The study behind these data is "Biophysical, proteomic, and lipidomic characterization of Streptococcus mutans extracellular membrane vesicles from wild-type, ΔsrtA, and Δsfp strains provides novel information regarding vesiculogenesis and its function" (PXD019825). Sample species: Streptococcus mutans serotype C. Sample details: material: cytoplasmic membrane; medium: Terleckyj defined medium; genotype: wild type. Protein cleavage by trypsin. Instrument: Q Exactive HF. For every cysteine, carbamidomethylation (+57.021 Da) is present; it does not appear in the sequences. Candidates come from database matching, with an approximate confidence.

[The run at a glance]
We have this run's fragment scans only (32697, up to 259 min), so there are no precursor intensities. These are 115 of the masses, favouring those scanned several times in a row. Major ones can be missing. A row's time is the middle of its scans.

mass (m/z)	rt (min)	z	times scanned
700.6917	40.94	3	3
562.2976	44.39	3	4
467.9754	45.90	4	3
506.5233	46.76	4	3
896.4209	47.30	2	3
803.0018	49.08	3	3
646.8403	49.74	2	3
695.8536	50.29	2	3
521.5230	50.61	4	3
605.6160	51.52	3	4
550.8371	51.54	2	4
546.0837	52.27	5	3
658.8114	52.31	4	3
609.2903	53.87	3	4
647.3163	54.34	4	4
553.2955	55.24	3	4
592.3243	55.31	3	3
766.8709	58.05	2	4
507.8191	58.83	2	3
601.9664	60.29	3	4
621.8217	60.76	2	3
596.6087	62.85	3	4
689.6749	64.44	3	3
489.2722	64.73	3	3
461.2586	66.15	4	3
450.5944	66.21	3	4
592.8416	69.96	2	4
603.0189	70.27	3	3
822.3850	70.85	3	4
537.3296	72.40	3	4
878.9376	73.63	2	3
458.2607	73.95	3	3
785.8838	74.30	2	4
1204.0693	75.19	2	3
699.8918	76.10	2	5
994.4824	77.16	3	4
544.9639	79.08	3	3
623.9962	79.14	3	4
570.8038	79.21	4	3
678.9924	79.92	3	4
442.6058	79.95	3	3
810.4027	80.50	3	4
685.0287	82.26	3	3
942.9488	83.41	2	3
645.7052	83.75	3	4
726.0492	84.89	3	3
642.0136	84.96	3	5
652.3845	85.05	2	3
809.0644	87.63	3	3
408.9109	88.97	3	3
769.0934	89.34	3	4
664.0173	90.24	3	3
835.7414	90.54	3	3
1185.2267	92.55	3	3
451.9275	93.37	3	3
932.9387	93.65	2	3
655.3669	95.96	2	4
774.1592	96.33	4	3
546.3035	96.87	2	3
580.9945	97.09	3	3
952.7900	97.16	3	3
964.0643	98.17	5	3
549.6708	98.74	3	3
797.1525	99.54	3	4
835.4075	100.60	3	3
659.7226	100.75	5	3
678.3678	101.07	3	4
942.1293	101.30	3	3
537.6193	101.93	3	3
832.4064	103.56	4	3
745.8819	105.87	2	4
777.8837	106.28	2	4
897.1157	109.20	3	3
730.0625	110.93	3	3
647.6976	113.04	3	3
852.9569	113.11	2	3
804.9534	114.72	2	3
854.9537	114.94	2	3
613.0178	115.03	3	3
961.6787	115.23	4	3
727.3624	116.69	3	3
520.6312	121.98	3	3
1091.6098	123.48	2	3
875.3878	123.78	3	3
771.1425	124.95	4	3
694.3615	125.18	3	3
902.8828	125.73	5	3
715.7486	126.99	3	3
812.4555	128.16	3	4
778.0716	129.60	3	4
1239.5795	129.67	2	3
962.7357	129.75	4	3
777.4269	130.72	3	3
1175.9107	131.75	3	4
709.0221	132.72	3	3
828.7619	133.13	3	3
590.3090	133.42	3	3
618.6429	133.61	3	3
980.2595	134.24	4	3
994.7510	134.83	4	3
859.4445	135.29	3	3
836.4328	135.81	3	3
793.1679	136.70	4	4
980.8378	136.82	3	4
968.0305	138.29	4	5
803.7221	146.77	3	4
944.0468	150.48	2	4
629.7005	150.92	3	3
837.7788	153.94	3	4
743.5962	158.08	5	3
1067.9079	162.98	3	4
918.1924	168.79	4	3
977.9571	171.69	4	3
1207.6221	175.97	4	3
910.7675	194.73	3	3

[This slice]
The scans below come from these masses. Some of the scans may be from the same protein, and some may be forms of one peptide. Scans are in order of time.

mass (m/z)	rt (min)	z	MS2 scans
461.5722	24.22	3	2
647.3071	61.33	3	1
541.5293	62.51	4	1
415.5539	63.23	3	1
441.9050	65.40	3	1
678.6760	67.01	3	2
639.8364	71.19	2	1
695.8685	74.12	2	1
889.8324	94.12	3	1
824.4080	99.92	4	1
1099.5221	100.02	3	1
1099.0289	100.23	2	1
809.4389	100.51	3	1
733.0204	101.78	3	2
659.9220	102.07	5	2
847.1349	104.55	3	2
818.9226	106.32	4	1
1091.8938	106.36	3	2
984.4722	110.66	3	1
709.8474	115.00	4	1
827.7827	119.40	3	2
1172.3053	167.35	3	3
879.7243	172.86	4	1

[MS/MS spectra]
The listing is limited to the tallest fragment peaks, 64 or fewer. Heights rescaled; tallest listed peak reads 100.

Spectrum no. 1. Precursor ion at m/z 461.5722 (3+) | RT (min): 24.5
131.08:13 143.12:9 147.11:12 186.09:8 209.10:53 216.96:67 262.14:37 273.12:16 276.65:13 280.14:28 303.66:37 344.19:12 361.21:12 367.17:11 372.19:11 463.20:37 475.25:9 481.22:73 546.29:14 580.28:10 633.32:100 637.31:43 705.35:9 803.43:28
Plausible peptides:
1. AHASNVGISANVDK [0.99]
Labelled peaks:
147.11 → y1
186.09 → internal-AN
209.10 → b2
262.14 → y2
273.12 → internal-ASN
280.14 → b3
361.21 → y3
367.17 → b4
372.19 → internal-ASNV
463.20 → b5-18
475.25 → y4
481.22 → b5
546.29 → y5
580.28 → b6
633.32 → y6
637.31 → b7
803.43 → y8

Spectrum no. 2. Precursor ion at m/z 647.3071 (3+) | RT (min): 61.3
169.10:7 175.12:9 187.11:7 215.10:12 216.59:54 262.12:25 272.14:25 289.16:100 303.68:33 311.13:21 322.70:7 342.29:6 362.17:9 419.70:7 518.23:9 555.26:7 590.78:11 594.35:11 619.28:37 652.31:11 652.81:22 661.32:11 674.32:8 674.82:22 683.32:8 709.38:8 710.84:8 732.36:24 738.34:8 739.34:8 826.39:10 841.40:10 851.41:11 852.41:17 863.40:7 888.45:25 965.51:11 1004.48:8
Plausible peptides:
1. VDFNVPVKDGVITNDNR plus a calcium ion in place of two protons (+37.947 Da), site not determined [0.90]
Labelled peaks:
175.12 → y1
187.11 → a2
215.10 → b2
262.12 → internal-FN
272.14 → y2-17
289.16 → y2
362.17 → b3
518.23 → y4
555.26 → b10(2+)
619.28 → y5
652.81 → b12-17(2+)
661.32 → b12(2+)
674.32 → y12-18(2+)
674.82 → y12-17(2+)
683.32 → y12(2+)
732.36 → y6
826.39 → b15(2+)
863.40 → y15(2+)
888.45 → y8

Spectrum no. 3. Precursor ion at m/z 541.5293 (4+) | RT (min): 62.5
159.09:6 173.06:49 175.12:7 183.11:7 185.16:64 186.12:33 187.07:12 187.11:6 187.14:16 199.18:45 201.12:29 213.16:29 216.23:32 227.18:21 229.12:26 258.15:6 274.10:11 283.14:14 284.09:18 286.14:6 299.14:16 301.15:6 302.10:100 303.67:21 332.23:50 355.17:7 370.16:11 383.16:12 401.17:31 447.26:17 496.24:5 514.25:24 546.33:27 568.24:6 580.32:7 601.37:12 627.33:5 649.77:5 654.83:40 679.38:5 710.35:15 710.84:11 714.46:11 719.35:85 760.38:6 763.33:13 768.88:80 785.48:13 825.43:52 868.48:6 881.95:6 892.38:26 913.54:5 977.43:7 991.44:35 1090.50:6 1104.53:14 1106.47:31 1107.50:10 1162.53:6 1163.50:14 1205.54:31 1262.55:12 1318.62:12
Plausible peptides:
1. N(deam)GEVLLVENTRFEDVDGKK [0.98]
Labelled peaks:
173.06 → b2
185.16 → internal-VL-28
186.12 → internal-GK
187.07 → internal-GE
199.18 → internal-LL-28
201.12 → internal-EV-28
213.16 → internal-VL
227.18 → internal-LL
229.12 → internal-EV
274.10 → a3
284.09 → b3-18
286.14 → internal-GEV
301.15 → internal-DGK
302.10 → b3
332.23 → y3
383.16 → b4-18
401.17 → b4
447.26 → y4
496.24 → b5-18
514.25 → b5
546.33 → y5
627.33 → b6
654.83 → y11(2+)
710.35 → y12-18(2+)
710.84 → y12-17(2+)
719.35 → y12(2+)
760.38 → y13-17(2+)
768.88 → y13(2+)
825.43 → y14(2+)

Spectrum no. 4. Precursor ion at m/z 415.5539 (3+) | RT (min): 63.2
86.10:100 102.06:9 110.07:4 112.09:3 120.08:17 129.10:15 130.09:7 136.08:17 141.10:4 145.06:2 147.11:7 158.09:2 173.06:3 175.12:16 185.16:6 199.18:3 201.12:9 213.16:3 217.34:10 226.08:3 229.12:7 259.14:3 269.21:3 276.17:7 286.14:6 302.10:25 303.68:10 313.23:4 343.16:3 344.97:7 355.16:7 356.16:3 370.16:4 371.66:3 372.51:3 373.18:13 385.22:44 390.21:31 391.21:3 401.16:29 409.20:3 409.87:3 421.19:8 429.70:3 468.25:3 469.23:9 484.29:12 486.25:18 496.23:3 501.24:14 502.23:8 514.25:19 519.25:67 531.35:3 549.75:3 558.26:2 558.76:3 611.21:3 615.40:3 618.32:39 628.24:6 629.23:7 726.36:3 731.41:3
Compared with scan 3, this peptide measures about 918.45 Da lighter. Shared peaks include scan 3's b2, b3, b4 and b5.
Plausible peptides:
1. N(deam)GEVLLVENTR [0.99]
Labelled peaks:
86.10 → imm L/I
102.06 → imm E
112.09 → imm R-17
145.06 → a2
158.09 → y1-17
173.06 → b2
175.12 → y1
185.16 → internal-VL-28
201.12 → internal-EV-28
213.16 → internal-VL
229.12 → internal-EV
259.14 → y2-17
276.17 → y2
286.14 → internal-GEV
302.10 → b3
343.16 → internal-VEN
373.18 → y3-17
390.21 → y3
401.16 → b4
486.25 → a5
496.23 → b5-18
501.24 → y4-18
514.25 → b5
519.25 → y4
618.32 → y5
731.41 → y6

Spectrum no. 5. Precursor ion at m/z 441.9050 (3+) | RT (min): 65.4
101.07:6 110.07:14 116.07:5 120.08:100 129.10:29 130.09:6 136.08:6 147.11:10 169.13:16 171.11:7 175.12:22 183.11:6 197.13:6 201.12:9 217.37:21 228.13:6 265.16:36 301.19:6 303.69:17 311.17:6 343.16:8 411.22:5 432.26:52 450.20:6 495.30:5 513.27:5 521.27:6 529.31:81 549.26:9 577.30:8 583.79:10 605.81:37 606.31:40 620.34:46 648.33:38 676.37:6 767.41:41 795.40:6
Plausible peptides:
1. LGQEVVFPGVTR with a sodium ion in place of a proton (+21.982 Da) (unlocalised) [0.90]
Labelled peaks:
101.07 → imm Q
120.08 → imm F
171.11 → b2
175.12 → y1
183.11 → internal-VT-18
201.12 → internal-VT
265.16 → y5(2+)
432.26 → y4
450.20 → b4
513.27 → y9(2+)
521.27 → a5
529.31 → y5
549.26 → b5
577.30 → y10(2+)
605.81 → y11(2+)
606.31 → y11(2+)+i
620.34 → a6
648.33 → b6
676.37 → y6
767.41 → a7
795.40 → b7

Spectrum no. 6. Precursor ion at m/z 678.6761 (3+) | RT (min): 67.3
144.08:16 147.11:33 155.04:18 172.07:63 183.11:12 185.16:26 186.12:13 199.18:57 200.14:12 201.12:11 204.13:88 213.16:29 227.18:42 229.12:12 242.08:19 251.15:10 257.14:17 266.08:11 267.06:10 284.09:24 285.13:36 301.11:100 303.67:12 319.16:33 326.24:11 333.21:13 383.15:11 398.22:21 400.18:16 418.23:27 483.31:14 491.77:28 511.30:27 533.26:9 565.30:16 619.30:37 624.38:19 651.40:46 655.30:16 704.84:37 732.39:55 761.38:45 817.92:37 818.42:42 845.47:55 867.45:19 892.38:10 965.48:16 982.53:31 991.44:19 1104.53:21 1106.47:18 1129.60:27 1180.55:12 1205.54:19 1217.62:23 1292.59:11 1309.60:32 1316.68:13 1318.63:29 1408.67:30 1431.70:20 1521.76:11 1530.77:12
Plausible peptides:
1. NGEVLLVENTRFEDVDGK [0.99]
Labelled peaks:
144.08 → a2
147.11 → y1
155.04 → b2-17
172.07 → b2
185.16 → internal-VL-28
186.12 → y2-18
199.18 → internal-LL-28
201.12 → internal-EV-28
204.13 → y2
213.16 → internal-VL
227.18 → internal-LL
229.12 → internal-EV
284.09 → b3-17
301.11 → b3
319.16 → y3
326.24 → internal-VLL
383.15 → b4-17
418.23 → y4
533.26 → y5
655.30 → y11(2+)
704.84 → y12(2+)
761.38 → y13(2+)
817.92 → y14(2+)
818.42 → y14(2+)+i
867.45 → y15(2+)
1180.55 → y10
1309.60 → y11
1408.67 → y12
1521.76 → y13

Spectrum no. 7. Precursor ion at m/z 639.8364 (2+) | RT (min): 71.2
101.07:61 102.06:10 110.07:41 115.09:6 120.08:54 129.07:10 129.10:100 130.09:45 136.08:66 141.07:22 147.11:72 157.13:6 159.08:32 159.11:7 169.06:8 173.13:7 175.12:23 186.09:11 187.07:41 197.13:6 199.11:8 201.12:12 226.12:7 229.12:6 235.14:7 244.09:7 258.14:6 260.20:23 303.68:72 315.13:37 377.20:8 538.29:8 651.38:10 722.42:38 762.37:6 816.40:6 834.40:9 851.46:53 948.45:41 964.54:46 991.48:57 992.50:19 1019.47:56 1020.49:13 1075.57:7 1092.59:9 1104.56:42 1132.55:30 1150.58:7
Plausible peptides: not identified

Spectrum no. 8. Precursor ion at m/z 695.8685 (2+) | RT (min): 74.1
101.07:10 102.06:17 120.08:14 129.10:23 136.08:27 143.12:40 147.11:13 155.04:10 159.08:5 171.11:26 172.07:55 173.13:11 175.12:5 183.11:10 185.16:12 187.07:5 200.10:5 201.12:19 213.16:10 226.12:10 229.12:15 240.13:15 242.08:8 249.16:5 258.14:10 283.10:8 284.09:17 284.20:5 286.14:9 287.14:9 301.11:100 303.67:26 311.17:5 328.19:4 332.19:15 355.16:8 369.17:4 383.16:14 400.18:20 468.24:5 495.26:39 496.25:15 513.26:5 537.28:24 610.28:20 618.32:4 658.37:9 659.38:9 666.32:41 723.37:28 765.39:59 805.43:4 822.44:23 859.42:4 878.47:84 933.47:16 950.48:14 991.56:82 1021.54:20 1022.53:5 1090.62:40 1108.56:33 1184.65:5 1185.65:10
Compared with scan 6, the neutral mass is about 643.28 Da lighter. Shared peaks include scan 6's b2 and b3. Moved by the same mass: that scan's y10 to 537.28 (y4 here), y11 to 666.32 (y5 here), y12 to 765.39 (y6 here), y13 to 878.47 (y7 here).
Plausible peptides:
1. NGEVLLVENTRF [0.99]
Labelled peaks:
102.06 → imm E
120.08 → imm F
155.04 → b2-17
159.08 → internal-GE-28
172.07 → b2
185.16 → internal-VL-28
187.07 → internal-GE
201.12 → internal-EV-28
213.16 → internal-VL
229.12 → internal-EV
283.10 → b3-18
284.09 → b3-17
286.14 → internal-GEV
301.11 → b3
383.16 → b4-17
400.18 → b4
495.26 → b5-18
513.26 → b5
537.28 → y4
666.32 → y5
765.39 → y6
878.47 → y7
991.56 → y8
1090.62 → y9

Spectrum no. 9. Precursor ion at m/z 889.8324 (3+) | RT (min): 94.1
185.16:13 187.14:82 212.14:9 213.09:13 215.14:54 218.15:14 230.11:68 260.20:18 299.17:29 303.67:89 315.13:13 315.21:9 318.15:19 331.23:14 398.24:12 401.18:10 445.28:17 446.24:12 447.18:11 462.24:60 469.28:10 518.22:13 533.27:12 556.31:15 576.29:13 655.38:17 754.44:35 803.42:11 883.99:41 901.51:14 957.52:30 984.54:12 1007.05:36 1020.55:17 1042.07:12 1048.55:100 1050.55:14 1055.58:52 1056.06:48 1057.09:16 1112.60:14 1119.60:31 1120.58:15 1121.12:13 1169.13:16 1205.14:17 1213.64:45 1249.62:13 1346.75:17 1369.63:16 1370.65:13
Plausible peptides:
1. KLGQEVVFPGVTRGEQLEAAINALK [0.90]
Labelled peaks:
260.20 → y2
299.17 → internal-LGQ
315.13 → internal-GQE
331.23 → y3
445.28 → y4
556.31 → b5
655.38 → b6
754.44 → b7
883.99 → y17(2+)
901.51 → b8
957.52 → y18(2+)
984.54 → b18(2+)
1007.05 → y19(2+)
1055.58 → b10
1112.60 → y21-17(2+)
1121.12 → y21(2+)
1169.13 → b22(2+)
1205.14 → y23-17(2+)
1213.64 → y23(2+)

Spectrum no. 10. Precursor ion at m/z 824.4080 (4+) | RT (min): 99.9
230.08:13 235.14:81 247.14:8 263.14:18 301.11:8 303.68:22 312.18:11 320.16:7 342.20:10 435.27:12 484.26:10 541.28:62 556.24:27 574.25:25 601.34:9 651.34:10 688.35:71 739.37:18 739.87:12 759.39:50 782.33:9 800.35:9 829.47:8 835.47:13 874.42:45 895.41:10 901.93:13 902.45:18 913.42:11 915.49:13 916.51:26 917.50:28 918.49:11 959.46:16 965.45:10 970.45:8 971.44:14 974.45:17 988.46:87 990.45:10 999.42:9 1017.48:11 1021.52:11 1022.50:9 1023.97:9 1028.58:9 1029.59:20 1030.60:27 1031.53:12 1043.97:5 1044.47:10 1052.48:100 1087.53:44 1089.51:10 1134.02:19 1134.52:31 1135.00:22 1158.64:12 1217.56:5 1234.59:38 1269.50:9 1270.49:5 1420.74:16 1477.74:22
Plausible peptides:
1. ESKNDPELGKYWASLGDGIFVNDAFGTAHR [0.90]
Labelled peaks:
230.08 → internal-ND
247.14 → internal-FV
312.18 → y2
484.26 → y4
541.28 → y5
556.24 → b5-18
574.25 → b5
688.35 → y6
759.39 → y7
782.33 → b7-18
800.35 → b7
874.42 → y8
895.41 → b8-18
913.42 → b8
965.45 → b18-18(2+)
970.45 → b9
971.44 → y9-17
974.45 → b18(2+)
988.46 → y9
1017.48 → y19(2+)
1087.53 → y10
1217.56 → y11-17
1234.59 → y11

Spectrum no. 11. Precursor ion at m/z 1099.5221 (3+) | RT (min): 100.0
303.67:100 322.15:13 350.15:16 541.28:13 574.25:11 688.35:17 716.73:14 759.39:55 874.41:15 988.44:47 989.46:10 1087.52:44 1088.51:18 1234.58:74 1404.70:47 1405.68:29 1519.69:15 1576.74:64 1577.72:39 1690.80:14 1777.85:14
Plausible peptides:
1. ESKN(deam)DPELGKYWASLGDGIFVNDAFGTAHR isolated at M+1 [0.45]
2. ESKNDPELGKYWASLGDGIFVNDAFGTAHR isolated at M+2 [0.40]
3. ESKNDPELGKYWASLGDGIFVN(deam)DAFGTAHR isolated at M+1 [0.05]
Deamidation and a 13C precursor both add about 1 Da.
Labelled peaks, taking the likeliest candidate:
322.15 → internal-YW-28
350.15 → internal-YW
541.28 → y5
688.35 → y6
759.39 → y7
874.41 → y8
988.44 → y9
1087.52 → y10
1234.58 → y11
1404.70 → y13
1519.69 → b13
1576.74 → y15

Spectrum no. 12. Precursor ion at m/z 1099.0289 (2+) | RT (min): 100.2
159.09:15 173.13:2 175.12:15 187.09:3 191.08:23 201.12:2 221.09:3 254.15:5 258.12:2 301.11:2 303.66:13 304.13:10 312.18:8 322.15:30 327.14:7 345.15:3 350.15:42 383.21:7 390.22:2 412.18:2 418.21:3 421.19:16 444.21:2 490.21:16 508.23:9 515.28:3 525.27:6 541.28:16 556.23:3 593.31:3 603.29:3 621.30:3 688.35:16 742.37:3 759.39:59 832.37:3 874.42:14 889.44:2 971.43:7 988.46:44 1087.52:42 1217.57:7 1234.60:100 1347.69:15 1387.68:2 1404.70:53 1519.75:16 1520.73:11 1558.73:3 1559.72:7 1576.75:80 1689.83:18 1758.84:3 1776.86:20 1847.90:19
Relative to scan 10, the neutral mass is about 1097.56 Da lighter. Shared peaks include that scan's y2, y5, y6, y7, y8, y9, y10 and y11.
Plausible peptides:
1. YWASLGDGIFVNDAFGTAHR [0.99]
Labelled peaks:
159.09 → imm W
173.13 → internal-SL-28
175.12 → y1
201.12 → internal-SL
258.12 → internal-WA
301.11 → internal-NDA
312.18 → y2
322.15 → a2
327.14 → internal-WAS-18
345.15 → internal-WAS
350.15 → b2
383.21 → y3
421.19 → b3
490.21 → b4-18
541.28 → y5
593.31 → a5
603.29 → b5-18
621.30 → b5
688.35 → y6
742.37 → y7-17
759.39 → y7
832.37 → b8-18
874.42 → y8
971.43 → y9-17
988.46 → y9
1087.52 → y10
1217.57 → y11-17
1234.60 → y11
1347.69 → y12
1387.68 → y13-17
1404.70 → y13
1558.73 → y15-18
1559.72 → y15-17
1576.75 → y15
1689.83 → y16
1758.84 → y17-18
1776.86 → y17
1847.90 → y18

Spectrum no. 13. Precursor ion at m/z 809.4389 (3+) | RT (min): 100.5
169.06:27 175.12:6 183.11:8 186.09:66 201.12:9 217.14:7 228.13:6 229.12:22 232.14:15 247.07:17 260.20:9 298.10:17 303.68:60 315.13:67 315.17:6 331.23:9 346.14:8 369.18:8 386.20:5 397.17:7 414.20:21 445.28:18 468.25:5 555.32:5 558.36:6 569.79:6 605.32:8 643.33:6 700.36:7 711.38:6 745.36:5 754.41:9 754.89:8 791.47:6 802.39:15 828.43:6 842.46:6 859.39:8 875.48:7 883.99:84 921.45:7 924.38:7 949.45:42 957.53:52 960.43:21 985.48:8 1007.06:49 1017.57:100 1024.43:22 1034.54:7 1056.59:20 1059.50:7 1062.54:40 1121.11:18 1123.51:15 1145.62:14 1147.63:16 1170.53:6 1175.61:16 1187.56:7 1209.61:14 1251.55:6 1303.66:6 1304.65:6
Relative to scan 9, this peptide measures about 241.18 Da lighter. The peaks in common include that scan's y2, y3, y4, y17(2+), y18(2+), y19(2+) and y21(2+). Shifted by that mass: that scan's b5 to 315.13 (b3 here), b6 to 414.20 (b4 here).
Plausible peptides:
1. GQEVVFPGVTRGEQLEAAINALK [0.90]
Labelled peaks:
169.06 → b2-17
183.11 → internal-VT-18
186.09 → b2
201.12 → internal-VT
229.12 → internal-EV
260.20 → y2
298.10 → b3-17
315.13 → b3
331.23 → y3
386.20 → a4
397.17 → b4-17
414.20 → b4
445.28 → y4
558.36 → y5
605.32 → b12-18(2+)
875.48 → y17-17(2+)
883.99 → y17(2+)
957.53 → y18(2+)
1007.06 → y19(2+)
1056.59 → y20(2+)
1121.11 → y21(2+)

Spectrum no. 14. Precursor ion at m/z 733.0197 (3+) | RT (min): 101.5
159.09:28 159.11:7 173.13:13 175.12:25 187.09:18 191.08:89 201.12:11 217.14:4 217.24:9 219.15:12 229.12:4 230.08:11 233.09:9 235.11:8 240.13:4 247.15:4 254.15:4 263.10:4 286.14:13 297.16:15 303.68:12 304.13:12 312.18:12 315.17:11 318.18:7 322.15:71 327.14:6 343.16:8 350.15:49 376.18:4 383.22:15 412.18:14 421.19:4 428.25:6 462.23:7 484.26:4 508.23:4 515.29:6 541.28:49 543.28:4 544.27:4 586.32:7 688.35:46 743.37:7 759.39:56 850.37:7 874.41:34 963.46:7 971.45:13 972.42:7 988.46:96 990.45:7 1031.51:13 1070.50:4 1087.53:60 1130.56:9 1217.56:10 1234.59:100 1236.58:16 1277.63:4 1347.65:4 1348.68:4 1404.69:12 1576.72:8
Same neutral mass as scan 12, at another charge. Recurring here: scan 12's y5, y6, y7, y8, y9, y10, y11 and y13.
Plausible peptides:
1. YWASLGDGIFVNDAFGTAHR [0.99]
Labelled peaks:
159.09 → imm W
173.13 → internal-SL-28
175.12 → y1
201.12 → internal-SL
219.15 → internal-FV-28
230.08 → internal-ND
247.15 → internal-FV
286.14 → internal-LGD
312.18 → y2
318.18 → internal-GIF
322.15 → a2
343.16 → internal-LGDG
350.15 → b2
383.22 → y3
421.19 → b3
484.26 → y4
508.23 → b4
541.28 → y5
544.27 → y10(2+)
688.35 → y6
759.39 → y7
850.37 → b8
874.41 → y8
963.46 → b9
988.46 → y9
1070.50 → y10-17
1087.53 → y10
1217.56 → y11-17
1234.59 → y11
1404.69 → y13

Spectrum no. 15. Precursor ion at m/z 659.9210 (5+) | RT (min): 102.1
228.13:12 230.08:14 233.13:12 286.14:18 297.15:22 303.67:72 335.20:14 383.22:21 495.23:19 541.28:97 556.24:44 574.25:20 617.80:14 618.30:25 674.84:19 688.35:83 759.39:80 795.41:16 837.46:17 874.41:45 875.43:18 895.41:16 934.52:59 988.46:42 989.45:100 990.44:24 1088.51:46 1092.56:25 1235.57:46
Relative to scan 10, this peptide measures about 0.97 Da heavier. Recurring here: scan 10's b5, y5, y6, y7 and y8. Moved by the same mass: that scan's y10 to 1088.51, y11 to 1235.57.
Plausible peptides:
1. ESKNDPELGKYWASLGDGIFVN(deam)DAFGTAHR [0.85]
Labelled peaks:
230.08 → internal-ND
286.14 → internal-LGD
383.22 → y3
495.23 → y9(2+)
541.28 → y5
556.24 → b5-18
574.25 → b5
618.30 → y11(2+)
674.84 → y12(2+)
688.35 → y6
759.39 → y7
874.41 → y8
895.41 → b8-18
989.45 → y9
1088.51 → y10
1235.57 → y11

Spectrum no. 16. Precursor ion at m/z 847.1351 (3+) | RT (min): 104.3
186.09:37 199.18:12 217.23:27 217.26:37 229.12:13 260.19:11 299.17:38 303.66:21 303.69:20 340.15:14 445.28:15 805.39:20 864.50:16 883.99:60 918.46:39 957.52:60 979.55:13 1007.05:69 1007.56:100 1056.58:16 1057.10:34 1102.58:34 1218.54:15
Relative to scan 13, the neutral mass is about 113.09 Da heavier. Shared peaks include that scan's y2, y4, y17(2+), y18(2+), y19(2+) and y20(2+). Moved by the same mass: scan 13's b2 to 299.17 (b3 here).
Plausible peptides:
1. LGQEVVFPGVTRGEQLEAAINALK [0.90]
Labelled peaks:
260.19 → y2
299.17 → b3
445.28 → y4
883.99 → y17(2+)
957.52 → y18(2+)
1007.05 → y19(2+)
1007.56 → y19(2+)+i
1056.58 → y20(2+)

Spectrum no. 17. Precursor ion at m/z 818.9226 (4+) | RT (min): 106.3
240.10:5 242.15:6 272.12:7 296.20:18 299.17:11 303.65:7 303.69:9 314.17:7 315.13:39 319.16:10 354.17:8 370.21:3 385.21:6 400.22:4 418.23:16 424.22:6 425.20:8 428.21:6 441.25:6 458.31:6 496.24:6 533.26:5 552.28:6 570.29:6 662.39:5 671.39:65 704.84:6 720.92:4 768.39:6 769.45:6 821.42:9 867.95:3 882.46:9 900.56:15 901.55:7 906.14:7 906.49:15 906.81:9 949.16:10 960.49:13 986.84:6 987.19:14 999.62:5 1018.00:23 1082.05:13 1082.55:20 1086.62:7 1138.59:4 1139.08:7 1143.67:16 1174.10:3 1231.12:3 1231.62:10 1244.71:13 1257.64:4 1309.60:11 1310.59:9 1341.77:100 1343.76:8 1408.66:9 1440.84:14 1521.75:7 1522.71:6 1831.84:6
Relative to scan 6, this peptide measures about 1238.65 Da heavier. Shared peaks include that scan's y3, y4, y5, y11, y12, y12(2+) and y13.
Plausible peptides:
1. GEQLEAAINALKN(deam)GEVLLVENTRFEDVDGK [0.98]
Labelled peaks:
272.12 → internal-EAA
299.17 → internal-AIN
314.17 → internal-LEA
315.13 → b3
319.16 → y3
370.21 → internal-AAIN
385.21 → internal-LEAA
400.22 → y4-18
418.23 → y4
428.21 → b4
533.26 → y5
704.84 → y12(2+)
867.95 → b17-17(2+)
882.46 → y24(3+)
906.14 → y25(3+)
949.16 → y26(3+)
960.49 → y17(2+)
986.84 → y27(3+)
1018.00 → y18(2+)
1082.05 → y19(2+)
1082.55 → y19(2+)+i
1138.59 → y20(2+)
1174.10 → y21(2+)
1231.12 → y22(2+)
1231.62 → y22(2+)+i
1309.60 → y11
1408.66 → y12
1521.75 → y13

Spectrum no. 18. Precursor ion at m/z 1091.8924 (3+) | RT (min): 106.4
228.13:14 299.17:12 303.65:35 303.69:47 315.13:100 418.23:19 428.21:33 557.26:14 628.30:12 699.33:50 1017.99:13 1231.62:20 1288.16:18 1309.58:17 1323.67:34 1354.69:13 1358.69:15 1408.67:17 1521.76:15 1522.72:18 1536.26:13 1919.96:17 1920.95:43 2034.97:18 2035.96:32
Plausible peptides:
1. GEQLEAAINALKN(deam)GEVLLVENTRFEDVDGK isolated at M+1 [0.90]
Labelled peaks:
228.13 → internal-IN
299.17 → internal-AIN
315.13 → b3
418.23 → y4
428.21 → b4
557.26 → b5
628.30 → b6
699.33 → b7
1017.99 → y18(2+)
1309.58 → y11
1358.69 → y25(2+)
1408.67 → y12
1521.76 → y13
1522.72 → b15-17
1919.96 → y17
1920.95 → y17+i
2034.97 → y18
2035.96 → y18+i

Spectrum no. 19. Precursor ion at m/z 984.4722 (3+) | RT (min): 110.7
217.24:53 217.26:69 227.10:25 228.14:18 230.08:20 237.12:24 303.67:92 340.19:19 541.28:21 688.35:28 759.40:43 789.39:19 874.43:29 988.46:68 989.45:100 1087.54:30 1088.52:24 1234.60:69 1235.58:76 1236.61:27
Relative to scan 15, the neutral mass is about 344.17 Da lighter. Shared peaks include scan 15's y5, y6, y7, y8, y9, y10 and y11. Shifted by that mass: that scan's b5 to 230.08 (b2 here).
Plausible peptides:
1. NDPELGKYWASLGDGIFVN(deam)DAFGTAHR [0.75]
2. NDPELGKYWASLGDGIFVNDAFGTAHR isolated at M+1 [0.05]
Deamidation and a 13C precursor both add about 1 Da.
Labelled peaks, taking the likeliest candidate:
227.10 → internal-PE
230.08 → b2
340.19 → internal-PEL
541.28 → y5
688.35 → y6
759.40 → y7
789.39 → y15(2+)
874.43 → y8
989.45 → y9
1088.52 → y10
1234.60 → b23(2+)
1235.58 → y11

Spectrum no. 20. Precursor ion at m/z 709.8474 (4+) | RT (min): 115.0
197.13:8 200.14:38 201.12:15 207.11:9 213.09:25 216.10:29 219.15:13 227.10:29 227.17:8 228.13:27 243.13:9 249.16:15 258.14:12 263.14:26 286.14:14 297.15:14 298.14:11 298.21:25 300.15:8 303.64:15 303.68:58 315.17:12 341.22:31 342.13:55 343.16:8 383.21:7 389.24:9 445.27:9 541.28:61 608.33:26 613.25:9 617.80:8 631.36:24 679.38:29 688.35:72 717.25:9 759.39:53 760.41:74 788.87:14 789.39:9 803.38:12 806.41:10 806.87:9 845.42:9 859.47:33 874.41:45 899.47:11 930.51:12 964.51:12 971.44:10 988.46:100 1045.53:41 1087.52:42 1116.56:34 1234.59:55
Against scan 10, this peptide measures about 458.24 Da lighter. The peaks in common include scan 10's y5, y6, y7, y8, y9, y10 and y11.
Plausible peptides:
1. DPELGKYWASLGDGIFVNDAFGTAHR [0.99]
Labelled peaks:
201.12 → internal-SL
213.09 → b2
227.10 → internal-PE
243.13 → internal-EL
258.14 → internal-SLG
286.14 → internal-LGD
300.15 → internal-ELG
342.13 → b3
383.21 → y3
541.28 → y5
617.80 → y11(2+)
688.35 → y6
759.39 → y7
788.87 → y15(2+)
803.38 → b7
845.42 → y16(2+)
874.41 → y8
971.44 → y9-17
988.46 → y9
1087.52 → y10
1234.59 → y11

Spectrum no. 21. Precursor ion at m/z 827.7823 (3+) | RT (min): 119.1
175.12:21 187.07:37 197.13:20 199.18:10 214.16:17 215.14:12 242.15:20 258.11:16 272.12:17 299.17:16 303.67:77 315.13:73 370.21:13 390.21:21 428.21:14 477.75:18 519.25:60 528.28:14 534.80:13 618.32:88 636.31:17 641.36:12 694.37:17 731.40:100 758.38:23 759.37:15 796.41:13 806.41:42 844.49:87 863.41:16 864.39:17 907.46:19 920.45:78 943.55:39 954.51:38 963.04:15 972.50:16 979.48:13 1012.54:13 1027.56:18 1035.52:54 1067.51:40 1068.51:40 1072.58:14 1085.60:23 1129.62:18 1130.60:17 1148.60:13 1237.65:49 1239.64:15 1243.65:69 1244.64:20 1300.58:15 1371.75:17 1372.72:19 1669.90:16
Against scan 4, the neutral mass is about 1236.69 Da heavier. The peaks in common include that scan's y1, y3, y4, y5 and y6.
Plausible peptides:
1. GEQLEAAINALKNGEVLLVENTR [0.99]
Labelled peaks:
175.12 → y1
187.07 → b2
258.11 → internal-EQ
272.12 → internal-EAA
315.13 → b3
390.21 → y3
428.21 → b4
519.25 → y4
618.32 → y5
731.40 → y6
844.49 → y7
943.55 → y8
963.04 → y18(2+)
979.48 → b10-18
1027.56 → y19(2+)
1072.58 → y9
1129.62 → y10
1243.65 → y11
1371.75 → y12
1669.90 → y15
Looks chimeric with: QIIEFGNPKPLLATEIPEREHVDLIMLGATGLNAFER (5+, m/z 827.24): b2 242.15, y5 636.31, y7 806.41, y8 907.46, y10 1035.52, y11 1148.60

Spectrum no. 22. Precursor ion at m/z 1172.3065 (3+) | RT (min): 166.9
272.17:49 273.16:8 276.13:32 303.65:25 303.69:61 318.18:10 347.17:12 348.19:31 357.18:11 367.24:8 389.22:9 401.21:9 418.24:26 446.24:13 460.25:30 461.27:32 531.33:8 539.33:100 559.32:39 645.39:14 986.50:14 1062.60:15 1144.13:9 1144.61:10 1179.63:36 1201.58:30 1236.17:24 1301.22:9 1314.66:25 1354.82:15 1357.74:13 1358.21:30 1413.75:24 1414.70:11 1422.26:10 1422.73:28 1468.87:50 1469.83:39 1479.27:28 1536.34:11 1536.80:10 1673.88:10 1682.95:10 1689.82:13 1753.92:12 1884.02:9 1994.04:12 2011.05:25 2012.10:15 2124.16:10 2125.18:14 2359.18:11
Plausible peptides:
1. AVAGFLLENEIAYIQEAVDNPVRPFIAILGGSK [0.90]
Labelled peaks:
273.16 → y3-18
276.13 → internal-AGF
318.18 → internal-GFL
348.19 → y4
357.18 → internal-LEN
389.22 → internal-AGFL
418.24 → a5
446.24 → b5
461.27 → y5
531.33 → a6
559.32 → b6
645.39 → y7
1062.60 → y20(2+)
1144.13 → y21(2+)
1179.63 → y22(2+)
1236.17 → y23(2+)
1354.82 → y13
1357.74 → y25(2+)
1413.75 → y26-17(2+)
1422.26 → y26(2+)
1468.87 → y14
1682.95 → y16
1994.04 → y19-17
2124.16 → y20
2125.18 → y20+i

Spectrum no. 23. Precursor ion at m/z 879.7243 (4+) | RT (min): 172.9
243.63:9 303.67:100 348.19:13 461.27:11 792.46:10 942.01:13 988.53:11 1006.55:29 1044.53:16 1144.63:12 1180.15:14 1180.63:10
Compared with scan 22, this peptide measures about 0.97 Da heavier. Recurring here: that scan's y4 and y5. Shifted by that mass, divided by the ion's charge: scan 22's y21(2+) to 1144.63.
Plausible peptides:
1. AVAGFLLENEIAYIQ(deam)EAVDNPVRPFIAILGGSK [0.70]
2. AVAGFLLENEIAYIQEAVDN(deam)PVRPFIAILGGSK [0.15]
These differ only in where the modification sits.
Labelled peaks, taking the likeliest candidate:
348.19 → y4
461.27 → y5
792.46 → y15(2+)
942.01 → y18(2+)
1006.55 → y19(2+)
1044.53 → b10
1144.63 → y21(2+)
1180.15 → y22(2+)

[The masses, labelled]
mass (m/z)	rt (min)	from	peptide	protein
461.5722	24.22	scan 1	AHASNVGISANVDK	pgk
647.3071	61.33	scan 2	VDFNVPVKDGVITNDNR and a calcium ion in place of two protons (+37.947 Da), position not fixed by the fragments	pgk
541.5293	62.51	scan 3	N(deam)GEVLLVENTRFEDVDGKK	pgk
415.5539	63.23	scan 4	N(deam)GEVLLVENTR	pgk
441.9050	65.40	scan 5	LGQEVVFPGVTR with a sodium ion in place of a proton (+21.982 Da) (unlocalised)	a variant or close relative of pgk
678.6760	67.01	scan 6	NGEVLLVENTRFEDVDGK	pgk
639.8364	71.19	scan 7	not assigned	-
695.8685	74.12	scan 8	NGEVLLVENTRF	pgk
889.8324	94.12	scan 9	KLGQEVVFPGVTRGEQLEAAINALK	a variant or close relative of pgk
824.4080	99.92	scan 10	ESKNDPELGKYWASLGDGIFVNDAFGTAHR	pgk
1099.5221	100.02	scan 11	ESKN(deam)DPELGKYWASLGDGIFVNDAFGTAHR isolated at M+1 (uncertain)	pgk
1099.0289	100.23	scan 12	YWASLGDGIFVNDAFGTAHR	pgk
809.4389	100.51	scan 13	GQEVVFPGVTRGEQLEAAINALK	a variant or close relative of pgk
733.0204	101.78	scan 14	YWASLGDGIFVNDAFGTAHR	pgk
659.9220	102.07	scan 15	ESKNDPELGKYWASLGDGIFVN(deam)DAFGTAHR	pgk
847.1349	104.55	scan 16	LGQEVVFPGVTRGEQLEAAINALK	a variant or close relative of pgk
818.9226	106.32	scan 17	GEQLEAAINALKN(deam)GEVLLVENTRFEDVDGK	pgk
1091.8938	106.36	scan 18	GEQLEAAINALKN(deam)GEVLLVENTRFEDVDGK isolated at M+1	pgk
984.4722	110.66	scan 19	NDPELGKYWASLGDGIFVN(deam)DAFGTAHR (uncertain)	pgk
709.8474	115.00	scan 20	DPELGKYWASLGDGIFVNDAFGTAHR	pgk
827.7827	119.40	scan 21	GEQLEAAINALKNGEVLLVENTR	pgk
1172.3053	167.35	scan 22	AVAGFLLENEIAYIQEAVDNPVRPFIAILGGSK	pgk
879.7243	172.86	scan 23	AVAGFLLENEIAYIQ(deam)EAVDNPVRPFIAILGGSK (site uncertain)	pgk

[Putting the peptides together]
- Scans 1, 2, 3, 4, 5, 6, 8, 9, 10, 11, 12, 13, 14, 15, 16, 17, 18, 19, 20, 21, 22 and 23: 17 peptides of Phosphoglycerate kinase (pgk, Q8DVV2) or of its close relatives.